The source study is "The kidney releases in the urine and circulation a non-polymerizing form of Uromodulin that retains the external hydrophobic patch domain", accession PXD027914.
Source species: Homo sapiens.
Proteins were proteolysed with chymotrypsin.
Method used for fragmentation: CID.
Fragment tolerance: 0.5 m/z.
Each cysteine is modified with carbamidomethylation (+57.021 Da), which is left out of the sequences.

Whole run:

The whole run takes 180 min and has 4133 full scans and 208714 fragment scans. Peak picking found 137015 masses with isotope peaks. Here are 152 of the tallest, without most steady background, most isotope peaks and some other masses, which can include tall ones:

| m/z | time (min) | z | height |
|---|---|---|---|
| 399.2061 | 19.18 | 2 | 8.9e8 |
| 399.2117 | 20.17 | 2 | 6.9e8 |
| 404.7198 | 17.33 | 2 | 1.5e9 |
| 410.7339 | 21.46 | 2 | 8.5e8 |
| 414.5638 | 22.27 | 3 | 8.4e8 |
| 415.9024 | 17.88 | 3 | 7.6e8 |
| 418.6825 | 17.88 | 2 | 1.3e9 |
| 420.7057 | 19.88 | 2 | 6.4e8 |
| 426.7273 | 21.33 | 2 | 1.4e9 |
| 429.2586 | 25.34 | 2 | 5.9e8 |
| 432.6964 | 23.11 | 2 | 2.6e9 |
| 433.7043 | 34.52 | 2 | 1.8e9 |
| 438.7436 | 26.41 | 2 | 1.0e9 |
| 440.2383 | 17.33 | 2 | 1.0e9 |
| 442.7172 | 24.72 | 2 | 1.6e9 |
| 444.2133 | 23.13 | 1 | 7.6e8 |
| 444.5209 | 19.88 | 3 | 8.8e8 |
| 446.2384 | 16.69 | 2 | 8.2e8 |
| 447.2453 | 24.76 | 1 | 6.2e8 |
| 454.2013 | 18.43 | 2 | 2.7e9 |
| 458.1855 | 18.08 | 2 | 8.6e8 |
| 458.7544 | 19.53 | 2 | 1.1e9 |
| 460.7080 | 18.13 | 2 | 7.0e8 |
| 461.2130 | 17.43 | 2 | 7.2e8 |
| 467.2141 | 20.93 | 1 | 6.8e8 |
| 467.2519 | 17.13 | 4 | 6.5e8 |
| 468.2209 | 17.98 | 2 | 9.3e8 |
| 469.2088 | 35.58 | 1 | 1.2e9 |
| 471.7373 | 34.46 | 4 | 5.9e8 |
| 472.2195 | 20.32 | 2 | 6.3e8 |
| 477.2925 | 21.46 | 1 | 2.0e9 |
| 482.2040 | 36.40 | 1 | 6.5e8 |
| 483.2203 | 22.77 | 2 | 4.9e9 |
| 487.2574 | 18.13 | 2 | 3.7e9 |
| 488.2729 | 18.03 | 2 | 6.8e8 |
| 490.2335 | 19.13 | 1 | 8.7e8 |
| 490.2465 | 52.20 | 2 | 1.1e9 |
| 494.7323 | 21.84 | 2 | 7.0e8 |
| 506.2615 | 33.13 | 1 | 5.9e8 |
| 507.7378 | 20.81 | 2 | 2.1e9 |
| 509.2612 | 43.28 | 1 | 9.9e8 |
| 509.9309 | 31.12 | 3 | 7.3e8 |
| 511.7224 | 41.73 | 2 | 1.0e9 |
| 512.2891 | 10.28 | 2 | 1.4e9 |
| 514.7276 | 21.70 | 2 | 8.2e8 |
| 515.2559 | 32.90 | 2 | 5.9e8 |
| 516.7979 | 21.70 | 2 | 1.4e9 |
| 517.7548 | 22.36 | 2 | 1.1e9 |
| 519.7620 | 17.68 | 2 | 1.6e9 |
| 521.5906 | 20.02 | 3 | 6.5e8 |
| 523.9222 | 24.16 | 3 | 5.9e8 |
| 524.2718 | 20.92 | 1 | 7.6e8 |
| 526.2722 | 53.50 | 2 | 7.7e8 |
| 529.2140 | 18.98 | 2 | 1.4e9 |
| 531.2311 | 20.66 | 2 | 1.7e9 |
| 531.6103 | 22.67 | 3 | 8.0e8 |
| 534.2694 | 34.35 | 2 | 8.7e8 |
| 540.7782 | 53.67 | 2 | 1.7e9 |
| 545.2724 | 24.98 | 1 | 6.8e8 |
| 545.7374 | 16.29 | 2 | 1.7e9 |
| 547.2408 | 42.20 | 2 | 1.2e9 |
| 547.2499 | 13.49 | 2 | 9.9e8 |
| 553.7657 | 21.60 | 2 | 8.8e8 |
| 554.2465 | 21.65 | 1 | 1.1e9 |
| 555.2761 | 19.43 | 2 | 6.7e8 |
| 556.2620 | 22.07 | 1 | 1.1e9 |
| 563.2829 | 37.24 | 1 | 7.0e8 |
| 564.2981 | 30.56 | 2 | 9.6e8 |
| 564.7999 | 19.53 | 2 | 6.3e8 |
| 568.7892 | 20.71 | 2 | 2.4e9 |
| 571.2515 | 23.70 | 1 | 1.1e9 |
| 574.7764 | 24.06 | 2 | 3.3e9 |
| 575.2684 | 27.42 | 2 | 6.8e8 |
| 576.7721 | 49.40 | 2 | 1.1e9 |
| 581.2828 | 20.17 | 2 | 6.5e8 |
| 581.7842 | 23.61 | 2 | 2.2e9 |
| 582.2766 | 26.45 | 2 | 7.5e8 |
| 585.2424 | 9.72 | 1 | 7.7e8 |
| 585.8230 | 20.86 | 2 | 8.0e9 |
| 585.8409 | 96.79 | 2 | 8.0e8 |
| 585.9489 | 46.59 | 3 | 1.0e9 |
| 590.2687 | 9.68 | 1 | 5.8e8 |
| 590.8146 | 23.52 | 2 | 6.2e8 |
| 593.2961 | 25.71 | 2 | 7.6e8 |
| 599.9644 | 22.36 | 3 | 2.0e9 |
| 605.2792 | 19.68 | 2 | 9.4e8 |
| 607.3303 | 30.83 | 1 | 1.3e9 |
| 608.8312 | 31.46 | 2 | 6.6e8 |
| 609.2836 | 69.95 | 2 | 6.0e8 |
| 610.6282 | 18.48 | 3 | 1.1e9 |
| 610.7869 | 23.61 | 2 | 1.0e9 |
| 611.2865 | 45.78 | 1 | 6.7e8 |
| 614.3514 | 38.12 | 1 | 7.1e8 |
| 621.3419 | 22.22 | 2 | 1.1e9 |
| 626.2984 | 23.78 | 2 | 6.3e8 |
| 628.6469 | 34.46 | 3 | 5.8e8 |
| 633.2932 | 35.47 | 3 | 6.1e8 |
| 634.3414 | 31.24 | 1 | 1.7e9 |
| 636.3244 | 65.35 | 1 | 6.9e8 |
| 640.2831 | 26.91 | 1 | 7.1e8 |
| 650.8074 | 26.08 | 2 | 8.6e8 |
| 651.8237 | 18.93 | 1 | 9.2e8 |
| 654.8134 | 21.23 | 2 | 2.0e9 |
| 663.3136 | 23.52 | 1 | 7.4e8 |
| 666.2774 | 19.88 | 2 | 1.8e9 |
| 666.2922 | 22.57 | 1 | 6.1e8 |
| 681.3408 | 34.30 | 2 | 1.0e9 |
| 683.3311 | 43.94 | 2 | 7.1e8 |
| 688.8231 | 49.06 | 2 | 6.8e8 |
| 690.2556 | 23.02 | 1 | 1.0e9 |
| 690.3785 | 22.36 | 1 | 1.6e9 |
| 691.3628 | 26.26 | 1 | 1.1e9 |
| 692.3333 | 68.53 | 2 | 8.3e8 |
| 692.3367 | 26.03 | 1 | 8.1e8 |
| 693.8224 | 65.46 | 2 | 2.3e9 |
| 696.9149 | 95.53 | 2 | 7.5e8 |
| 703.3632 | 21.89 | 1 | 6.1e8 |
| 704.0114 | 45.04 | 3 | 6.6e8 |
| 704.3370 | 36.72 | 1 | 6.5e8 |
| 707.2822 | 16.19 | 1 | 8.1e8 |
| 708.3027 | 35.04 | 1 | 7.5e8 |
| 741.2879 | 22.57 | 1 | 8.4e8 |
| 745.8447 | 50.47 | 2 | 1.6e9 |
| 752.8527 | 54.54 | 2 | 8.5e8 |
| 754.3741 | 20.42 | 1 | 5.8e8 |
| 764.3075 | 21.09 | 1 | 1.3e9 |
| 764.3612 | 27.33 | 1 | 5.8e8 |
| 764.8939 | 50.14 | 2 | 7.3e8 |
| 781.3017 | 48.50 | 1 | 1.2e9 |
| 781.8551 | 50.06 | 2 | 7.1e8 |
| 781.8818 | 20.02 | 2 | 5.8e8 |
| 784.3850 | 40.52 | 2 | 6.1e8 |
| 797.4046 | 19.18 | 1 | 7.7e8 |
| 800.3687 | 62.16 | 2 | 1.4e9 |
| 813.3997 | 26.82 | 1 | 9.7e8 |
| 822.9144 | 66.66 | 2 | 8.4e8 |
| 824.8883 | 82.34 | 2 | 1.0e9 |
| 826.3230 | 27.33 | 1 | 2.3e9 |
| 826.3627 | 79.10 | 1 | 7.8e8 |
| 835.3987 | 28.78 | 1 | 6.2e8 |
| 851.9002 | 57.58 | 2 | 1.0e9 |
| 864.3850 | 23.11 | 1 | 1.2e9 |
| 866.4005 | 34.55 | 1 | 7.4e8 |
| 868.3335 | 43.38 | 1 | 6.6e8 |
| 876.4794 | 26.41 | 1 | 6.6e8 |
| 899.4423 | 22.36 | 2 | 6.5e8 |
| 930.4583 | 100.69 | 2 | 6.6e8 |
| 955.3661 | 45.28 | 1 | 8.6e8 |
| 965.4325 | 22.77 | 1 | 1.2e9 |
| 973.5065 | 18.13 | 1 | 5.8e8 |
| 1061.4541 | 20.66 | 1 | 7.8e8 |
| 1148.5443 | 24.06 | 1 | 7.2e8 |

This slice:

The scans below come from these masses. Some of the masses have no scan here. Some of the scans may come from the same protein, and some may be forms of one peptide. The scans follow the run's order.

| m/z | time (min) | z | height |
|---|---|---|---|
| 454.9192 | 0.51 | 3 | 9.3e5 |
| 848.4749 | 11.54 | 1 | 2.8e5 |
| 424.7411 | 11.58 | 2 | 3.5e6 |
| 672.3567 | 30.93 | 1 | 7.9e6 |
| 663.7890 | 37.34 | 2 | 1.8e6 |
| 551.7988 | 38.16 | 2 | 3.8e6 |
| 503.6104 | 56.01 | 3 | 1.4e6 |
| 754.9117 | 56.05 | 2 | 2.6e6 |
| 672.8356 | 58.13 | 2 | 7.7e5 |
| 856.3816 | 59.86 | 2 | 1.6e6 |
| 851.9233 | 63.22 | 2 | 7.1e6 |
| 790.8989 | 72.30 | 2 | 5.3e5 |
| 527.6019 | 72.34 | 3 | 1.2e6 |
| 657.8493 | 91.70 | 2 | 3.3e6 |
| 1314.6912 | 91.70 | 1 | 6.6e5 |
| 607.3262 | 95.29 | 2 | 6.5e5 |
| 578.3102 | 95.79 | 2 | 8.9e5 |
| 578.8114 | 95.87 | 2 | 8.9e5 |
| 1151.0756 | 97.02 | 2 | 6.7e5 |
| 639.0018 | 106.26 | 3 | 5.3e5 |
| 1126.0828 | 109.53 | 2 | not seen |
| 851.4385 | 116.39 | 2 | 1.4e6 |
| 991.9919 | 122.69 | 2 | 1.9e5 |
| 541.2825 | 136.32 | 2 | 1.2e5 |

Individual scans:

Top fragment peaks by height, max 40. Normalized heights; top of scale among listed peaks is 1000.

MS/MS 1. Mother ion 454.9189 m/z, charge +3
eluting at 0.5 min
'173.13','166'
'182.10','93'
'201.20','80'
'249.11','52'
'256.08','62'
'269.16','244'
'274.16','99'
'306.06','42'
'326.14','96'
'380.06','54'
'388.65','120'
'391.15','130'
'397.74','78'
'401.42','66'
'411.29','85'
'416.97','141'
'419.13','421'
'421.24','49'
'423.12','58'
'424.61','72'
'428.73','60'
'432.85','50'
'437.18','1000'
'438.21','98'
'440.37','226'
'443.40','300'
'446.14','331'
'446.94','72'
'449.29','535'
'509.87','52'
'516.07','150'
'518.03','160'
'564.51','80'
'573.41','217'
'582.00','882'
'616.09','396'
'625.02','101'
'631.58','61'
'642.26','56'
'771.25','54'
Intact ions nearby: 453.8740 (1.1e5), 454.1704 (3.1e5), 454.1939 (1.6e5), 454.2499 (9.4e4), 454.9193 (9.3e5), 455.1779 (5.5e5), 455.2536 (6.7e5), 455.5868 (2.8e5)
Candidate sequences:
* TVKIKCDKEKN | 0.75
Fragment annotation:
'173.13','166' [a2]
'182.10','93' [?]
'201.20','80' [b2]
'249.11','52' [?]
'256.08','62' [?]
'269.16','244' [?]
'274.16','99' [?]
'306.06','42' [?]
'326.14','96' [?]
'380.06','54' [?]
'388.65','120' [?]
'391.15','130' [?]
'397.74','78' [?]
'401.42','66' [?]
'411.29','85' [b10+++]
'416.97','141' [?]
'419.13','421' [?]
'421.24','49' [?]
'423.12','58' [b7++]
'424.61','72' [?]
'428.73','60' [?]
'432.85','50' [?]
'437.18','1000' [?]
'438.21','98' [?]
'440.37','226' [?]
'443.40','300' [?]
'446.14','331' [?]
'446.94','72' [?]
'449.29','535' [p-H2O+++]
'509.87','52' [?]
'516.07','150' [?]
'518.03','160' [y8++]
'564.51','80' [?]
'573.41','217' [?]
'582.00','882' [y9++]
'616.09','396' [b10++]
'625.02','101' [?]
'631.58','61' [y10++]
'642.26','56' [?]
'771.25','54' [?]

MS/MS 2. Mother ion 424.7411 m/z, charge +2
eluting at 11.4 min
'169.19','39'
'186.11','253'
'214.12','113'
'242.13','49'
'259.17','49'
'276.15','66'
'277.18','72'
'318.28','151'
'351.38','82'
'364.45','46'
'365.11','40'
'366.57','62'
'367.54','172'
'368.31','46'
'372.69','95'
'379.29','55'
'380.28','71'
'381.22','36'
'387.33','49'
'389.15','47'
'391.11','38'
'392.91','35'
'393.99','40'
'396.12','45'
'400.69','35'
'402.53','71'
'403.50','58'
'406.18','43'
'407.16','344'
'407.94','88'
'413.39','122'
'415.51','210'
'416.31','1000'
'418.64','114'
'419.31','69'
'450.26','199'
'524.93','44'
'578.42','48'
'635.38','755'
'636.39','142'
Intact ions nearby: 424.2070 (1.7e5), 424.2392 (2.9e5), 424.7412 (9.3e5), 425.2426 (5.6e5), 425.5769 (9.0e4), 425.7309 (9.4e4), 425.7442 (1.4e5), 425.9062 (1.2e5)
Candidate sequences:
* NVGKARGF | 0.99
Fragment annotation:
'169.19','39' [?]
'186.11','253' [a2]
'214.12','113' [b2]
'242.13','49' [?]
'259.17','49' [?]
'276.15','66' [?]
'277.18','72' [?]
'318.28','151' [y6++]
'351.38','82' [?]
'364.45','46' [?]
'365.11','40' [?]
'366.57','62' [?]
'367.54','172' [?]
'368.31','46' [?]
'372.69','95' [?]
'379.29','55' [y3]
'380.28','71' [?]
'381.22','36' [?]
'387.33','49' [?]
'389.15','47' [?]
'391.11','38' [?]
'392.91','35' [?]
'393.99','40' [?]
'396.12','45' [?]
'400.69','35' [?]
'402.53','71' [?]
'403.50','58' [?]
'406.18','43' [?]
'407.16','344' [?]
'407.94','88' [?]
'413.39','122' [?]
'415.51','210' [p-H2O++]
'416.31','1000' [?]
'418.64','114' [?]
'419.31','69' [?]
'450.26','199' [y4]
'524.93','44' [?]
'578.42','48' [y5]
'635.38','755' [y6]
'636.39','142' [y6 M+1]

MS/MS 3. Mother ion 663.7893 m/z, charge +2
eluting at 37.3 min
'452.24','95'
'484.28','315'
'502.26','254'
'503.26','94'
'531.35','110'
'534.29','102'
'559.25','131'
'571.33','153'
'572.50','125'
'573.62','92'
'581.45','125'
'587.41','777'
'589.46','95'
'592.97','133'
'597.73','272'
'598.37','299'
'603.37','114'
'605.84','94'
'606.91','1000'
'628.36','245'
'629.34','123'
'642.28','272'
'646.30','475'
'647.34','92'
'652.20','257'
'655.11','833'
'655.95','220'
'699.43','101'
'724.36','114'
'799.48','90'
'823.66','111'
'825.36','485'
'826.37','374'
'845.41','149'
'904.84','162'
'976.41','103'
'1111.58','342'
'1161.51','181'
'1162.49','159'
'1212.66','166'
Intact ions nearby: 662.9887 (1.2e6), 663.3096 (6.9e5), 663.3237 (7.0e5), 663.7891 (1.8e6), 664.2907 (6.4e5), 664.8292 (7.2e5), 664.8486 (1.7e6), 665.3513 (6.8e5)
Candidate sequences:
* GEDTVTDEEGKF | 0.90
Fragment annotation:
'452.24','95' [?]
'484.28','315' [b5-H2O]
'502.26','254' [b5]
'503.26','94' [b5 M+1]
'531.35','110' [?]
'534.29','102' [?]
'559.25','131' [?]
'571.33','153' [?]
'572.50','125' [?]
'573.62','92' [?]
'581.45','125' [b11++]
'587.41','777' [?]
'589.46','95' [?]
'592.97','133' [?]
'597.73','272' [?]
'598.37','299' [?]
'603.37','114' [b6]
'605.84','94' [?]
'606.91','1000' [?]
'628.36','245' [?]
'629.34','123' [?]
'642.28','272' [?]
'646.30','475' [?]
'647.34','92' [?]
'652.20','257' [?]
'655.11','833' [p-H2O++]
'655.95','220' [?]
'699.43','101' [?]
'724.36','114' [y6]
'799.48','90' [?]
'823.66','111' [?]
'825.36','485' [y7]
'826.37','374' [?]
'845.41','149' [?]
'904.84','162' [?]
'976.41','103' [b9]
'1111.58','342' [?]
'1161.51','181' [b11]
'1162.49','159' [b11 M+1]
'1212.66','166' [?]

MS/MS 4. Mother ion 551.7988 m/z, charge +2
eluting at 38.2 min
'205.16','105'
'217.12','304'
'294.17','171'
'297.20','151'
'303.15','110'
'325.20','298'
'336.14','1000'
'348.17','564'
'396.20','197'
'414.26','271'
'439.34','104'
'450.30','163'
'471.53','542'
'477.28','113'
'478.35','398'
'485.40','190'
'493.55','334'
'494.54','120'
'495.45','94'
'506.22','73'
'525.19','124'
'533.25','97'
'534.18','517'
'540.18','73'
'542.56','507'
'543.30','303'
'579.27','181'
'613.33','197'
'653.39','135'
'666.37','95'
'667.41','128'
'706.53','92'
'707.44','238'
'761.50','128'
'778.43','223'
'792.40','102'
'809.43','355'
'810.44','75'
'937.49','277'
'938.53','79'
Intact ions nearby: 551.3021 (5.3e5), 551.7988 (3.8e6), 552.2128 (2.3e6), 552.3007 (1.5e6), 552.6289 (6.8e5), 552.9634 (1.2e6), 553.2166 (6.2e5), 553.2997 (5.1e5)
Candidate sequences:
* (pyro)-QNVAKEGVKF | 0.99
Fragment annotation:
'205.16','105' [?]
'217.12','304' [?]
'294.17','171' [y2]
'297.20','151' [a3]
'303.15','110' [?]
'325.20','298' [b3]
'336.14','1000' [?]
'348.17','564' [?]
'396.20','197' [b4]
'414.26','271' [?]
'439.34','104' [y8++]
'450.30','163' [y4]
'471.53','542' [?]
'477.28','113' [?]
'478.35','398' [?]
'485.40','190' [?]
'493.55','334' [?]
'494.54','120' [?]
'495.45','94' [?]
'506.22','73' [b5-H2O]
'525.19','124' [?]
'533.25','97' [?]
'534.18','517' [?]
'540.18','73' [?]
'542.56','507' [p-H2O++]
'543.30','303' [?]
'579.27','181' [y5]
'613.33','197' [?]
'653.39','135' [b6]
'666.37','95' [?]
'667.41','128' [?]
'706.53','92' [?]
'707.44','238' [y6]
'761.50','128' [?]
'778.43','223' [y7]
'792.40','102' [b8-NH3]
'809.43','355' [b8]
'810.44','75' [b8 M+1]
'937.49','277' [b9]
'938.53','79' [b9 M+1]

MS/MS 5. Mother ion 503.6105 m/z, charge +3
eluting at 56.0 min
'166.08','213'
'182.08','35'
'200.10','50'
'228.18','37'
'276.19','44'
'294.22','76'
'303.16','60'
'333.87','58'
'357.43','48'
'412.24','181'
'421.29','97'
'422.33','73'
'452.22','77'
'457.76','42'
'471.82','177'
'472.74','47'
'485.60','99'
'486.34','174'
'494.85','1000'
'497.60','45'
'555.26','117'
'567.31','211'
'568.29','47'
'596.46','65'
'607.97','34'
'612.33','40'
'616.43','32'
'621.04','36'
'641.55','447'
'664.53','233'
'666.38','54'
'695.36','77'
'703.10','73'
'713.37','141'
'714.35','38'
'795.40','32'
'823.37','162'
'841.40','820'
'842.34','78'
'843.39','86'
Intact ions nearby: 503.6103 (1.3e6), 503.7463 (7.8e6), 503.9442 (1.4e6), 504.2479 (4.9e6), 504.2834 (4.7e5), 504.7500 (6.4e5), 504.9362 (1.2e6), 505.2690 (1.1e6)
Candidate sequences:
* NICKVVEVGSKIY | 0.99
Fragment annotation:
'166.08','213' [?]
'182.08','35' [y1]
'200.10','50' [a2]
'228.18','37' [b2]
'276.19','44' [?]
'294.22','76' [?]
'303.16','60' [?]
'333.87','58' [y6++]
'357.43','48' [?]
'412.24','181' [?]
'421.29','97' [?]
'422.33','73' [?]
'452.22','77' [?]
'457.76','42' [?]
'471.82','177' [b8++]
'472.74','47' [?]
'485.60','99' [?]
'486.34','174' [?]
'494.85','1000' [?]
'497.60','45' [?]
'555.26','117' [?]
'567.31','211' [y5]
'568.29','47' [y5 M+1]
'596.46','65' [?]
'607.97','34' [b11++]
'612.33','40' [?]
'616.43','32' [?]
'621.04','36' [?]
'641.55','447' [y11++]
'664.53','233' [b12++]
'666.38','54' [y6]
'695.36','77' [?]
'703.10','73' [?]
'713.37','141' [?]
'714.35','38' [?]
'795.40','32' [y7]
'823.37','162' [?]
'841.40','820' [?]
'842.34','78' [?]
'843.39','86' [b7]

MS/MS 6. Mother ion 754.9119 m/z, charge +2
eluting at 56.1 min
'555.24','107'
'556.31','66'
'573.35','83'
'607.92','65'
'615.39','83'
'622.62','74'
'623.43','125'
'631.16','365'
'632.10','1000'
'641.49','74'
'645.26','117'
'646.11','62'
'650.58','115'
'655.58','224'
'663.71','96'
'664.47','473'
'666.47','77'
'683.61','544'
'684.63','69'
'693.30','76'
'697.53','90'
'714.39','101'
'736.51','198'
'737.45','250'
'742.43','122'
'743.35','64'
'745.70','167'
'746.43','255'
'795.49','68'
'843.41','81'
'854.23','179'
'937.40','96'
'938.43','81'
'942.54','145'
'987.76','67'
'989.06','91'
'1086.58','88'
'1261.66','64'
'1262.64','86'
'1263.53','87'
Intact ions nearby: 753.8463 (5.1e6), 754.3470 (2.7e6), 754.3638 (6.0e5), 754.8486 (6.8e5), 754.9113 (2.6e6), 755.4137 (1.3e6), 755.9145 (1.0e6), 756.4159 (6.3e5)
The same neutral mass as scan 5, in a different charge state and at about the same time. The peaks in common include that scan's b7, b11++, b12++, y6, y7 and y11++.
Candidate sequences:
* NICKVVEVGSKIY | 0.99
Fragment annotation:
'555.24','107' [?]
'556.31','66' [?]
'573.35','83' [?]
'607.92','65' [b11++]
'615.39','83' [b5]
'622.62','74' [?]
'623.43','125' [?]
'631.16','365' [?]
'632.10','1000' [?]
'641.49','74' [y11++]
'645.26','117' [?]
'646.11','62' [?]
'650.58','115' [?]
'655.58','224' [?]
'663.71','96' [?]
'664.47','473' [b12++]
'666.47','77' [y6]
'683.61','544' [?]
'684.63','69' [?]
'693.30','76' [?]
'697.53','90' [?]
'714.39','101' [b6]
'736.51','198' [?]
'737.45','250' [?]
'742.43','122' [?]
'743.35','64' [?]
'745.70','167' [?]
'746.43','255' [?]
'795.49','68' [y7]
'843.41','81' [b7]
'854.23','179' [?]
'937.40','96' [?]
'938.43','81' [?]
'942.54','145' [b8]
'987.76','67' [?]
'989.06','91' [?]
'1086.58','88' [b10]
'1261.66','64' [?]
'1262.64','86' [?]
'1263.53','87' [?]

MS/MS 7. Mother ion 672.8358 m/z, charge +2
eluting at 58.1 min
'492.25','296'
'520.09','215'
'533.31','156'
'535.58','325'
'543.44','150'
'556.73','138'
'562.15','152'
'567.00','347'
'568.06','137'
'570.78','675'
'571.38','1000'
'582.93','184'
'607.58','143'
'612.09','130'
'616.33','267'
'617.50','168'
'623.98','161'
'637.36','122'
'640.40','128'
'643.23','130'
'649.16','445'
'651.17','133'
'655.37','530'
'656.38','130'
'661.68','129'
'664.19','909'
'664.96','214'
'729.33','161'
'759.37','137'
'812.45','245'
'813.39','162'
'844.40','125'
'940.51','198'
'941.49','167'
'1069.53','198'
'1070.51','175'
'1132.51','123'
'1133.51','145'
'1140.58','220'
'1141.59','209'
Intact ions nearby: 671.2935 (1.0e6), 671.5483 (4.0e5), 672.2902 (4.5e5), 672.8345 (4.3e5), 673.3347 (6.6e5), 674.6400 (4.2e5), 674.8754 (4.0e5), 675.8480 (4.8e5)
Candidate sequences:
* VLCKDPVQEAW | 0.99
Fragment annotation:
'492.25','296' [?]
'520.09','215' [?]
'533.31','156' [y4]
'535.58','325' [b9++]
'543.44','150' [?]
'556.73','138' [?]
'562.15','152' [?]
'567.00','347' [y9++]
'568.06','137' [?]
'570.78','675' [b10++]
'571.38','1000' [?]
'582.93','184' [?]
'607.58','143' [?]
'612.09','130' [?]
'616.33','267' [b5]
'617.50','168' [?]
'623.98','161' [?]
'637.36','122' [?]
'640.40','128' [?]
'643.23','130' [?]
'649.16','445' [?]
'651.17','133' [?]
'655.37','530' [?]
'656.38','130' [?]
'661.68','129' [?]
'664.19','909' [p-H2O++]
'664.96','214' [?]
'729.33','161' [y6]
'759.37','137' [?]
'812.45','245' [b7]
'813.39','162' [b7 M+1]
'844.40','125' [y7]
'940.51','198' [b8]
'941.49','167' [?]
'1069.53','198' [b9]
'1070.51','175' [?]
'1132.51','123' [y9]
'1133.51','145' [?]
'1140.58','220' [b10]
'1141.59','209' [?]

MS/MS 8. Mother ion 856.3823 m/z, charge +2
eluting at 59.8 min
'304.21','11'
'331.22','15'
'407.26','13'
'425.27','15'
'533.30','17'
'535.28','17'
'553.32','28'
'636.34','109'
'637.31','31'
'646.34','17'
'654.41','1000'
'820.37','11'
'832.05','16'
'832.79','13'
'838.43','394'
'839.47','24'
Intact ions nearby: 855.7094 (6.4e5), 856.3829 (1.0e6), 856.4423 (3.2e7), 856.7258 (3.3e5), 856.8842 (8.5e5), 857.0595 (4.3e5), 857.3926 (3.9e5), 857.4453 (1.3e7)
Candidate sequences:
* (pyro)-QSSHHPTDITSLDQY | 0.50
Fragment annotation:
'304.21','11' [?]
'331.22','15' [?]
'407.26','13' [?]
'425.27','15' [?]
'533.30','17' [?]
'535.28','17' [?]
'553.32','28' [?]
'636.34','109' [y11-H2O++]
'637.31','31' [?]
'646.34','17' [?]
'654.41','1000' [?]
'820.37','11' [?]
'832.05','16' [?]
'832.79','13' [?]
'838.43','394' [?]
'839.47','24' [?]

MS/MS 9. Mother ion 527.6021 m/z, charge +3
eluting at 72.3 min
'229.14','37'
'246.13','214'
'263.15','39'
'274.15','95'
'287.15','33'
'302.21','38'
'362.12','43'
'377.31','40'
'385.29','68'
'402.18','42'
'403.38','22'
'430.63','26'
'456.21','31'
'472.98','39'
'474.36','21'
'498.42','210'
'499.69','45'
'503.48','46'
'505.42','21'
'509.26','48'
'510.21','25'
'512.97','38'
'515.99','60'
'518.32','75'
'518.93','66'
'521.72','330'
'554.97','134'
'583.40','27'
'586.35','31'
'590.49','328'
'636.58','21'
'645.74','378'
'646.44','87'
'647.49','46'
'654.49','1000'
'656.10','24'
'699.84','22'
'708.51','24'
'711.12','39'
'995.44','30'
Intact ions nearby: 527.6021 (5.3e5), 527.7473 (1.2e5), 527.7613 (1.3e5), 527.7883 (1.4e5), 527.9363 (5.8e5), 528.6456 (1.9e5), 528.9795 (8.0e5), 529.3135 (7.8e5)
Candidate sequences:
* CIQALPEFDGKRF | 0.99
Fragment annotation:
'229.14','37' [?]
'246.13','214' [a2]
'263.15','39' [?]
'274.15','95' [b2]
'287.15','33' [?]
'302.21','38' [?]
'362.12','43' [?]
'377.31','40' [?]
'385.29','68' [?]
'402.18','42' [b3]
'403.38','22' [?]
'430.63','26' [?]
'456.21','31' [b4-NH3]
'472.98','39' [?]
'474.36','21' [?]
'498.42','210' [y8++]
'499.69','45' [?]
'503.48','46' [?]
'505.42','21' [?]
'509.26','48' [?]
'510.21','25' [?]
'512.97','38' [?]
'515.99','60' [?]
'518.32','75' [?]
'518.93','66' [?]
'521.72','330' [p-H2O+++]
'554.97','134' [y9++]
'583.40','27' [?]
'586.35','31' [b5]
'590.49','328' [y10++]
'636.58','21' [?]
'645.74','378' [?]
'646.44','87' [?]
'647.49','46' [?]
'654.49','1000' [y11++]
'656.10','24' [?]
'699.84','22' [?]
'708.51','24' [b12++]
'711.12','39' [y12++]
'995.44','30' [y8]

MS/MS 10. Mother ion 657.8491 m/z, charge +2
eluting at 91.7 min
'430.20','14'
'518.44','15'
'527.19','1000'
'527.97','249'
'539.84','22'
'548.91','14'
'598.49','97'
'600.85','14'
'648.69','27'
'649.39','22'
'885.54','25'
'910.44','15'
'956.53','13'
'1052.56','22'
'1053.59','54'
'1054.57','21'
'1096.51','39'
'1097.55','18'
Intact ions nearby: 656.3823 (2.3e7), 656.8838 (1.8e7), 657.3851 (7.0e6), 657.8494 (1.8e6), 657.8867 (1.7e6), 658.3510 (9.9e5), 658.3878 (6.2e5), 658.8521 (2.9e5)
Candidate sequences:
* SGEGVGPVNISVVT | 0.90
Fragment annotation:
'430.20','14' [b5]
'518.44','15' [?]
'527.19','1000' [?]
'527.97','249' [?]
'539.84','22' [?]
'548.91','14' [?]
'598.49','97' [?]
'600.85','14' [?]
'648.69','27' [?]
'649.39','22' [?]
'885.54','25' [y9]
'910.44','15' [b10]
'956.53','13' [?]
'1052.56','22' [?]
'1053.59','54' [?]
'1054.57','21' [?]
'1096.51','39' [b12]
'1097.55','18' [b12 M+1]

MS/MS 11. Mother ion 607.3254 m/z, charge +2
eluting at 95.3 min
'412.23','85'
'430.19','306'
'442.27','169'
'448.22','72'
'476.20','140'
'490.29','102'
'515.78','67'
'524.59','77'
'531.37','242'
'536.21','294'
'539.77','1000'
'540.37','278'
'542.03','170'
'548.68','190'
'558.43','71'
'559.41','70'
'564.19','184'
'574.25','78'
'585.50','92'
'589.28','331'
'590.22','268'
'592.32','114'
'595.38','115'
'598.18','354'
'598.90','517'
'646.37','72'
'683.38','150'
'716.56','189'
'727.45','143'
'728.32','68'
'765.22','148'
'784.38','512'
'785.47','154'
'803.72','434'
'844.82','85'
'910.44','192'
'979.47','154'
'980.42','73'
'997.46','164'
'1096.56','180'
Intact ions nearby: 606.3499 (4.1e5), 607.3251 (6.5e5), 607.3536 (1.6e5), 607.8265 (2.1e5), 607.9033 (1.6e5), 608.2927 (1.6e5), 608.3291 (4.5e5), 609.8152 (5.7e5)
Compared with scan 10, the neutral mass is about 101.05 Da lighter. Recurring here: scan 10's b5, b10 and b12. Shifted by that mass: scan 10's y9 to 784.38 (y8 here).
Candidate sequences:
* SGEGVGPVNISVV | 0.99
Fragment annotation:
'412.23','85' [b5-H2O]
'430.19','306' [b5]
'442.27','169' [?]
'448.22','72' [?]
'476.20','140' [?]
'490.29','102' [?]
'515.78','67' [?]
'524.59','77' [?]
'531.37','242' [y5]
'536.21','294' [?]
'539.77','1000' [?]
'540.37','278' [?]
'542.03','170' [?]
'548.68','190' [?]
'558.43','71' [?]
'559.41','70' [?]
'564.19','184' [?]
'574.25','78' [?]
'585.50','92' [?]
'589.28','331' [?]
'590.22','268' [?]
'592.32','114' [?]
'595.38','115' [?]
'598.18','354' [p-H2O++]
'598.90','517' [?]
'646.37','72' [?]
'683.38','150' [b8]
'716.56','189' [?]
'727.45','143' [y7]
'728.32','68' [y7 M+1]
'765.22','148' [?]
'784.38','512' [y8]
'785.47','154' [y8 M+1]
'803.72','434' [?]
'844.82','85' [?]
'910.44','192' [b10]
'979.47','154' [b11-H2O]
'980.42','73' [?]
'997.46','164' [b11]
'1096.56','180' [b12]

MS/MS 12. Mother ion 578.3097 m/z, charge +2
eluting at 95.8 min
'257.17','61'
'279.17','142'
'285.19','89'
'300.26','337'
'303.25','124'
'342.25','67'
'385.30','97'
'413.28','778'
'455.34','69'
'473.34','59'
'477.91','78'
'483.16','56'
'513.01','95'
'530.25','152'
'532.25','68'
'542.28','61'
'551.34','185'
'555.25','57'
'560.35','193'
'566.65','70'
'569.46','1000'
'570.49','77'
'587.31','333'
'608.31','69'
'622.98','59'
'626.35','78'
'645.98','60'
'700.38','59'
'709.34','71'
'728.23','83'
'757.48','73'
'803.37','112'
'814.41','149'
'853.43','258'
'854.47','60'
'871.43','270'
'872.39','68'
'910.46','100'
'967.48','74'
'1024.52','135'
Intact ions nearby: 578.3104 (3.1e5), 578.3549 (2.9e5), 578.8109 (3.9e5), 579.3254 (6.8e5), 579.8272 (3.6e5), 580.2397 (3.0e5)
Candidate sequences:
* GGGLGGGLGGGLGGGL | 0.99
Fragment annotation:
'257.17','61' [a4]
'279.17','142' [?]
'285.19','89' [b4]
'300.26','337' [?]
'303.25','124' [y4]
'342.25','67' [b5]
'385.30','97' [?]
'413.28','778' [?]
'455.34','69' [y6-H2O]
'473.34','59' [y6]
'477.91','78' [?]
'483.16','56' [?]
'513.01','95' [?]
'530.25','152' [y7]
'532.25','68' [?]
'542.28','61' [?]
'551.34','185' [b8-H2O]
'555.25','57' [?]
'560.35','193' [?]
'566.65','70' [?]
'569.46','1000' [p-H2O++]
'570.49','77' [?]
'587.31','333' [y8]
'608.31','69' [b9-H2O]
'622.98','59' [?]
'626.35','78' [b9]
'645.98','60' [?]
'700.38','59' [y9]
'709.34','71' [?]
'728.23','83' [?]
'757.48','73' [y10]
'803.37','112' [?]
'814.41','149' [y11]
'853.43','258' [b12]
'854.47','60' [b12 M+1]
'871.43','270' [y12]
'872.39','68' [y12 M+1]
'910.46','100' [b13]
'967.48','74' [b14]
'1024.52','135' [b15]

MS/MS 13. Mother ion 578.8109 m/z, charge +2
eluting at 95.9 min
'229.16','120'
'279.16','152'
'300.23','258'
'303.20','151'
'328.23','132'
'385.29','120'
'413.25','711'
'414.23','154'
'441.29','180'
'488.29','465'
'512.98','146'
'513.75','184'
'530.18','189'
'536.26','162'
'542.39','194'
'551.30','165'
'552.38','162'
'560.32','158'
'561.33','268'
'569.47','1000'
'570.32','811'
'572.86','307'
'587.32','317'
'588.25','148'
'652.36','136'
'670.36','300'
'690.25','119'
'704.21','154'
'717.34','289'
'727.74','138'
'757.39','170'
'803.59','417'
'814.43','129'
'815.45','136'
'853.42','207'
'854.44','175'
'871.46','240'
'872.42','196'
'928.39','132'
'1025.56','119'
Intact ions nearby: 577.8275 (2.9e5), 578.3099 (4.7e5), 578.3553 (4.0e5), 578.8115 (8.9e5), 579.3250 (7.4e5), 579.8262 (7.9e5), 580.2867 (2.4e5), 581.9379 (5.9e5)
Candidate sequences:
* GGGLGGGLGGGLGGGL via the M+1 peak | 0.90
Fragment annotation:
'229.16','120' [y3-NH3]
'279.16','152' [?]
'300.23','258' [?]
'303.20','151' [y4]
'328.23','132' [?]
'385.29','120' [?]
'413.25','711' [?]
'414.23','154' [?]
'441.29','180' [?]
'488.29','465' [?]
'512.98','146' [?]
'513.75','184' [?]
'530.18','189' [y7]
'536.26','162' [?]
'542.39','194' [?]
'551.30','165' [b8-H2O]
'552.38','162' [?]
'560.32','158' [?]
'561.33','268' [?]
'569.47','1000' [p-H2O++]
'570.32','811' [?]
'572.86','307' [?]
'587.32','317' [y8]
'588.25','148' [y8 M+1]
'652.36','136' [?]
'670.36','300' [?]
'690.25','119' [?]
'704.21','154' [?]
'717.34','289' [?]
'727.74','138' [?]
'757.39','170' [y10]
'803.59','417' [?]
'814.43','129' [y11]
'815.45','136' [?]
'853.42','207' [b12]
'854.44','175' [?]
'871.46','240' [y12]
'872.42','196' [?]
'928.39','132' [?]
'1025.56','119' [?]

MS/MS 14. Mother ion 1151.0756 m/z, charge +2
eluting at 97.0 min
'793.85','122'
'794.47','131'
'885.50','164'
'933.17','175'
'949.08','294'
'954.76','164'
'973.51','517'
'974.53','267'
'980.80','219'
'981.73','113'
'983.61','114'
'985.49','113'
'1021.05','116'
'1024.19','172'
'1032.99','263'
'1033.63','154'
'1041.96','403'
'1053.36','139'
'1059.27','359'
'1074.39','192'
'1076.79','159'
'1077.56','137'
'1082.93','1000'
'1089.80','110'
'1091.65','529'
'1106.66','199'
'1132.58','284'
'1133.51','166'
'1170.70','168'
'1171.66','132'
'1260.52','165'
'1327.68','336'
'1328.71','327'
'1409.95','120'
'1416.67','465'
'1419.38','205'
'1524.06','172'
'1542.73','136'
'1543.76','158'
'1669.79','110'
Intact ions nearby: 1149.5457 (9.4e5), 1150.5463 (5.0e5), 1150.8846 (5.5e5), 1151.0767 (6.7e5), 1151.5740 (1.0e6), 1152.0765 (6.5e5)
Candidate sequences:
* LEGEECRLSGEGVGPVNISVVT | 0.90
Fragment annotation:
'793.85','122' [?]
'794.47','131' [?]
'885.50','164' [y9]
'933.17','175' [?]
'949.08','294' [b18++]
'954.76','164' [?]
'973.51','517' [?]
'974.53','267' [?]
'980.80','219' [?]
'981.73','113' [?]
'983.61','114' [?]
'985.49','113' [?]
'1021.05','116' [?]
'1024.19','172' [?]
'1032.99','263' [?]
'1033.63','154' [?]
'1041.96','403' [b20++]
'1053.36','139' [?]
'1059.27','359' [?]
'1074.39','192' [b9]
'1076.79','159' [?]
'1077.56','137' [?]
'1082.93','1000' [?]
'1089.80','110' [?]
'1091.65','529' [b21++]
'1106.66','199' [?]
'1132.58','284' [?]
'1133.51','166' [?]
'1170.70','168' [y12]
'1171.66','132' [y12 M+1]
'1260.52','165' [b11]
'1327.68','336' [?]
'1328.71','327' [?]
'1409.95','120' [?]
'1416.67','465' [b13]
'1419.38','205' [?]
'1524.06','172' [?]
'1542.73','136' [a15]
'1543.76','158' [?]
'1669.79','110' [b16]

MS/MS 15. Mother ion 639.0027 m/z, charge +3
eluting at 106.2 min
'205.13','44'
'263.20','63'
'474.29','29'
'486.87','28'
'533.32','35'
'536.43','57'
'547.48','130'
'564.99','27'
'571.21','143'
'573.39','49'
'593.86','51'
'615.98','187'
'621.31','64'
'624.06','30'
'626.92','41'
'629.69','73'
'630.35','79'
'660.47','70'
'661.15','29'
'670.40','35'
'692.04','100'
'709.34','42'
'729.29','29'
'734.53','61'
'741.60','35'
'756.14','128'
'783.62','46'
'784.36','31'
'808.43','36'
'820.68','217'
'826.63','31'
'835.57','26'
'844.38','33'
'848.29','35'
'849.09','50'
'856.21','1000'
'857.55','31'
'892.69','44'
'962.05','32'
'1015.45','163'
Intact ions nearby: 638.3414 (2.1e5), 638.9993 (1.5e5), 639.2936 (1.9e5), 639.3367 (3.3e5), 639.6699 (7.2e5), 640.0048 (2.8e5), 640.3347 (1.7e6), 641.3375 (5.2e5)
Against scan 7, this peptide measures about 570.33 Da heavier. Shared peaks include scan 7's y4, y6 and y7. Moved by the same mass, divided by the ion's charge: scan 7's b9++ to 820.68 (b14++ here), b10++ to 856.21 (b15++ here).
Candidate sequences:
* RGIFPVLCKDPVQEAW | 0.99
Fragment annotation:
'205.13','44' [y1]
'263.20','63' [?]
'474.29','29' [b4]
'486.87','28' [y8++]
'533.32','35' [y4]
'536.43','57' [b9++]
'547.48','130' [b14+++]
'564.99','27' [?]
'571.21','143' [b5 or b15+++]
'573.39','49' [?]
'593.86','51' [b10++]
'615.98','187' [?]
'621.31','64' [?]
'624.06','30' [?]
'626.92','41' [?]
'629.69','73' [?]
'630.35','79' [?]
'660.47','70' [?]
'661.15','29' [?]
'670.40','35' [b6]
'692.04','100' [b12++]
'709.34','42' [?]
'729.29','29' [y6]
'734.53','61' [?]
'741.60','35' [?]
'756.14','128' [b13++]
'783.62','46' [b7]
'784.36','31' [?]
'808.43','36' [?]
'820.68','217' [b14++]
'826.63','31' [?]
'835.57','26' [?]
'844.38','33' [y7]
'848.29','35' [?]
'849.09','50' [?]
'856.21','1000' [b15++]
'857.55','31' [?]
'892.69','44' [?]
'962.05','32' [?]
'1015.45','163' [?]

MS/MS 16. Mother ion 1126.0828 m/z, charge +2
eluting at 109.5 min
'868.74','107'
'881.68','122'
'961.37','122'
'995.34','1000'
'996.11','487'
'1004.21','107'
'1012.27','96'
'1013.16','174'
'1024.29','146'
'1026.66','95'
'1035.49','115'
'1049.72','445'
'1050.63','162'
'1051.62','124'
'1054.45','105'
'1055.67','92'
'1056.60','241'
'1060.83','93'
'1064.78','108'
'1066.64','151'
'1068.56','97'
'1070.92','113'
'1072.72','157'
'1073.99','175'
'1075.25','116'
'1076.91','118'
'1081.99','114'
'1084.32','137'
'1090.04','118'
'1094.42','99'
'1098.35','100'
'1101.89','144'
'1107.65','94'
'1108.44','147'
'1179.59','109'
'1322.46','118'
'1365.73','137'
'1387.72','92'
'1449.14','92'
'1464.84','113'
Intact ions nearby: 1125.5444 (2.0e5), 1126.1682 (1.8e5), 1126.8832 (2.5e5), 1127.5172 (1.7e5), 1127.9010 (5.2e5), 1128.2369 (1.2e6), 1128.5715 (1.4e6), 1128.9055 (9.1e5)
Candidate sequences:
* RLSGEGVGPVNISVVTSSVSSGY | 0.60
Fragment annotation:
'868.74','107' [?]
'881.68','122' [?]
'961.37','122' [?]
'995.34','1000' [?]
'996.11','487' [?]
'1004.21','107' [?]
'1012.27','96' [?]
'1013.16','174' [?]
'1024.29','146' [?]
'1026.66','95' [?]
'1035.49','115' [?]
'1049.72','445' [b11-NH3]
'1050.63','162' [b11-NH3 M+1]
'1051.62','124' [?]
'1054.45','105' [?]
'1055.67','92' [?]
'1056.60','241' [?]
'1060.83','93' [?]
'1064.78','108' [?]
'1066.64','151' [b11]
'1068.56','97' [?]
'1070.92','113' [?]
'1072.72','157' [y11]
'1073.99','175' [?]
'1075.25','116' [?]
'1076.91','118' [?]
'1081.99','114' [?]
'1084.32','137' [?]
'1090.04','118' [?]
'1094.42','99' [?]
'1098.35','100' [?]
'1101.89','144' [?]
'1107.65','94' [?]
'1108.44','147' [?]
'1179.59','109' [b12]
'1322.46','118' [?]
'1365.73','137' [b14]
'1387.72','92' [?]
'1449.14','92' [?]
'1464.84','113' [b15]

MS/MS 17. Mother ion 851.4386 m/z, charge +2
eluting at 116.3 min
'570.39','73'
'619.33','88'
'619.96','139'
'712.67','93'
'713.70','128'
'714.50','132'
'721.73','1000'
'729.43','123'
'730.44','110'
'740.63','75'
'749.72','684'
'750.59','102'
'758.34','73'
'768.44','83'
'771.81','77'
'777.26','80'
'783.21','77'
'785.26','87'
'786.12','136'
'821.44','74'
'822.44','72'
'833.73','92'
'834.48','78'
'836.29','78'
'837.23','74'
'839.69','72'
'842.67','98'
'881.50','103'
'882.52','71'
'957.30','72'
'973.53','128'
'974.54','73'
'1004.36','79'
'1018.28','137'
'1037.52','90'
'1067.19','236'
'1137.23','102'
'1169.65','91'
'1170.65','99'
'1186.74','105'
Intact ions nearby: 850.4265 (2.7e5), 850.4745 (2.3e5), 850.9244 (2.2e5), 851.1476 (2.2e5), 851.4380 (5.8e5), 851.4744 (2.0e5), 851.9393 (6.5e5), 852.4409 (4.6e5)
Compared with scan 15, the neutral mass is about 213.12 Da lighter. Shared peaks include that scan's y6. Moved by the same mass, divided by the ion's charge: scan 15's b7 to 570.39 (b5 here), b15++ to 749.72 (b13++ here).
Candidate sequences:
* IFPVLCKDPVQEAW | 0.99
Fragment annotation:
'570.39','73' [b5]
'619.33','88' [?]
'619.96','139' [?]
'712.67','93' [?]
'713.70','128' [?]
'714.50','132' [?]
'721.73','1000' [y12++]
'729.43','123' [y6]
'730.44','110' [?]
'740.63','75' [?]
'749.72','684' [b13++]
'750.59','102' [?]
'758.34','73' [?]
'768.44','83' [?]
'771.81','77' [?]
'777.26','80' [?]
'783.21','77' [?]
'785.26','87' [?]
'786.12','136' [?]
'821.44','74' [?]
'822.44','72' [?]
'833.73','92' [?]
'834.48','78' [?]
'836.29','78' [?]
'837.23','74' [?]
'839.69','72' [?]
'842.67','98' [p-H2O++]
'881.50','103' [?]
'882.52','71' [?]
'957.30','72' [?]
'973.53','128' [b8]
'974.54','73' [b8 M+1]
'1004.36','79' [?]
'1018.28','137' [?]
'1037.52','90' [?]
'1067.19','236' [?]
'1137.23','102' [?]
'1169.65','91' [b10]
'1170.65','99' [?]
'1186.74','105' [?]

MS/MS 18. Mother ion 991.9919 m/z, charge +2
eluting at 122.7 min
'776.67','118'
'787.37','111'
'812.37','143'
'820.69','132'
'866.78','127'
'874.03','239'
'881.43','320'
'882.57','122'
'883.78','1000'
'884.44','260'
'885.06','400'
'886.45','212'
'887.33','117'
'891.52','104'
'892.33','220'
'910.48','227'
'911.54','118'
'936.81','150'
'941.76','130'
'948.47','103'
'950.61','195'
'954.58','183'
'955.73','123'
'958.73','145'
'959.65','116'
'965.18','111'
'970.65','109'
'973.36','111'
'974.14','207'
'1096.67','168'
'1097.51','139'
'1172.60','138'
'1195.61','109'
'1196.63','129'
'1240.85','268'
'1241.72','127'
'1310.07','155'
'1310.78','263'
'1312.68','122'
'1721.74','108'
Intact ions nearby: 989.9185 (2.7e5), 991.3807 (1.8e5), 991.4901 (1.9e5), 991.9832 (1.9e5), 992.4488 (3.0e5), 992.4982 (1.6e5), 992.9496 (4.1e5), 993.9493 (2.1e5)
Candidate sequences:
* SGEGVGPVNISVVTSSVSSGY via the M+1 peak | 0.60
Fragment annotation:
'776.67','118' [?]
'787.37','111' [y8]
'812.37','143' [?]
'820.69','132' [?]
'866.78','127' [?]
'874.03','239' [?]
'881.43','320' [?]
'882.57','122' [?]
'883.78','1000' [?]
'884.44','260' [?]
'885.06','400' [?]
'886.45','212' [y9]
'887.33','117' [y9 M+1]
'891.52','104' [?]
'892.33','220' [b10-H2O]
'910.48','227' [b10]
'911.54','118' [b10 M+1]
'936.81','150' [?]
'941.76','130' [?]
'948.47','103' [?]
'950.61','195' [?]
'954.58','183' [?]
'955.73','123' [?]
'958.73','145' [?]
'959.65','116' [?]
'965.18','111' [?]
'970.65','109' [?]
'973.36','111' [?]
'974.14','207' [?]
'1096.67','168' [b12]
'1097.51','139' [b12 M+1]
'1172.60','138' [?]
'1195.61','109' [b13]
'1196.63','129' [?]
'1240.85','268' [?]
'1241.72','127' [?]
'1310.07','155' [?]
'1310.78','263' [?]
'1312.68','122' [?]
'1721.74','108' [?]

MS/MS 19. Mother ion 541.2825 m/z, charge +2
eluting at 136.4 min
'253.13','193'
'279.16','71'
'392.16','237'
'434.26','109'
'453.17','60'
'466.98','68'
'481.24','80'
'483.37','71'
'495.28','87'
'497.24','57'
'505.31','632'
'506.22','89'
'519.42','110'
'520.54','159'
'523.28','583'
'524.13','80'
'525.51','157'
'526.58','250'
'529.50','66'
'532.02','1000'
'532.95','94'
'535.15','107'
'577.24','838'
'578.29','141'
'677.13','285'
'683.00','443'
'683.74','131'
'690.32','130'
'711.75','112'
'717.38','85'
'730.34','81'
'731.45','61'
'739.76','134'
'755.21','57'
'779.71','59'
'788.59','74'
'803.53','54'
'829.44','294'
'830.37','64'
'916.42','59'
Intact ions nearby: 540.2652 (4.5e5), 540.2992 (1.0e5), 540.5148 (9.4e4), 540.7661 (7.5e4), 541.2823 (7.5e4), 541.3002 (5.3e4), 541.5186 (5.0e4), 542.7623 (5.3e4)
Candidate sequences:
* DYILPQVSF | 0.99
Fragment annotation:
'253.13','193' [y2]
'279.16','71' [b2]
'392.16','237' [b3]
'434.26','109' [?]
'453.17','60' [?]
'466.98','68' [?]
'481.24','80' [?]
'483.37','71' [?]
'495.28','87' [?]
'497.24','57' [?]
'505.31','632' [b4]
'506.22','89' [b4 M+1]
'519.42','110' [?]
'520.54','159' [?]
'523.28','583' [?]
'524.13','80' [?]
'525.51','157' [?]
'526.58','250' [?]
'529.50','66' [?]
'532.02','1000' [p-H2O++]
'532.95','94' [?]
'535.15','107' [?]
'577.24','838' [y5]
'578.29','141' [y5 M+1]
'677.13','285' [?]
'683.00','443' [?]
'683.74','131' [?]
'690.32','130' [y6]
'711.75','112' [?]
'717.38','85' [?]
'730.34','81' [b6]
'731.45','61' [?]
'739.76','134' [?]
'755.21','57' [?]
'779.71','59' [?]
'788.59','74' [?]
'803.53','54' [y7]
'829.44','294' [b7]
'830.37','64' [b7 M+1]
'916.42','59' [b8]

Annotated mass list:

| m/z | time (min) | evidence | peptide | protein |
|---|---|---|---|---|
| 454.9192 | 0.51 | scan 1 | TVKIKCDKEKN (uncertain) | HSP90B1, if the peptide is right |
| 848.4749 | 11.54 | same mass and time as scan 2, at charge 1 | NVGKARGF | PKM |
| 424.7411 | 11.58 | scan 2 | NVGKARGF | PKM |
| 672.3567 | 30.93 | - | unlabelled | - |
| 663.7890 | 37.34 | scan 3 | GEDTVTDEEGKF | NOMO1 (or a close relative) |
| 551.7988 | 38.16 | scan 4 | (pyro)-QNVAKEGVKF | HSP90B1 (or a close relative) |
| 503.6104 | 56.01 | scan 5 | NICKVVEVGSKIY | PKM |
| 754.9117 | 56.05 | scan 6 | NICKVVEVGSKIY | PKM |
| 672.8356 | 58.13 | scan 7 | VLCKDPVQEAW | PKM |
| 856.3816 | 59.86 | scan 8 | (pyro)-QSSHHPTDITSLDQY (only a guess) | HSP90B1, if the peptide is right |
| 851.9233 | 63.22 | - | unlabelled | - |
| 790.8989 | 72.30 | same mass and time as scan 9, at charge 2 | CIQALPEFDGKRF | HSP90B1 (or a close relative) |
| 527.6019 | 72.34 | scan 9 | CIQALPEFDGKRF | HSP90B1 (or a close relative) |
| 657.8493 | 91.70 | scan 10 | SGEGVGPVNISVVT | KRT5 (or a close relative), a contaminant |
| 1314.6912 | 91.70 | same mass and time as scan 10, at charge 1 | SGEGVGPVNISVVT | KRT5 (or a close relative), a contaminant |
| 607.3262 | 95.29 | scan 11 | SGEGVGPVNISVV | KRT5 (or a close relative), a contaminant |
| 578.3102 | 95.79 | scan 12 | GGGLGGGLGGGLGGGL | KRT5 (or a close relative), a contaminant |
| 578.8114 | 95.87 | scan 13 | GGGLGGGLGGGLGGGL via the M+1 peak | KRT5 (or a close relative), a contaminant |
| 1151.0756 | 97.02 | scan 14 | LEGEECRLSGEGVGPVNISVVT | KRT5 (or a close relative), a contaminant |
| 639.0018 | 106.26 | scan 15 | RGIFPVLCKDPVQEAW | PKM |
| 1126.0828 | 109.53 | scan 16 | RLSGEGVGPVNISVVTSSVSSGY (uncertain) | KRT5 (or a close relative), a contaminant, if the peptide is right |
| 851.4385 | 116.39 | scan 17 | IFPVLCKDPVQEAW | PKM |
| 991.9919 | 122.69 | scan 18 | SGEGVGPVNISVVTSSVSSGY via the M+1 peak (uncertain) | KRT5 (or a close relative), a contaminant, if the peptide is right |
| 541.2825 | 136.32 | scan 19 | DYILPQVSF | NOMO1 (or a close relative) |

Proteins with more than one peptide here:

- Scans 2, 5, 6, 7, 15 and 17: 5 peptides of Pyruvate kinase PKM (PKM, P14618). These scans cover residues 163-175, 467-482 and 495-502 of its 531 residues.
- Scans 3 and 19: 2 peptides of BOS complex subunit NOMO1 (NOMO1, Q15155). These scans cover residues 992-1003 and 1124-1132 of its 1222 residues. Each could also come from a close relative.
- Scans 4 and 9: 2 peptides of Endoplasmin (HSP90B1, P14625). These scans cover residues 576-598 of its 803 residues. Each could also come from a close relative. Scans 1 and 8 may belong here too.
- Scans 10, 11, 12, 13 and 14: 4 peptides of Keratin, type II cytoskeletal 5 (KRT5, P13647), a common contaminant. These scans cover residues 474-495 and 509-524 of its 590 residues. Scans 16 and 18 may belong here too.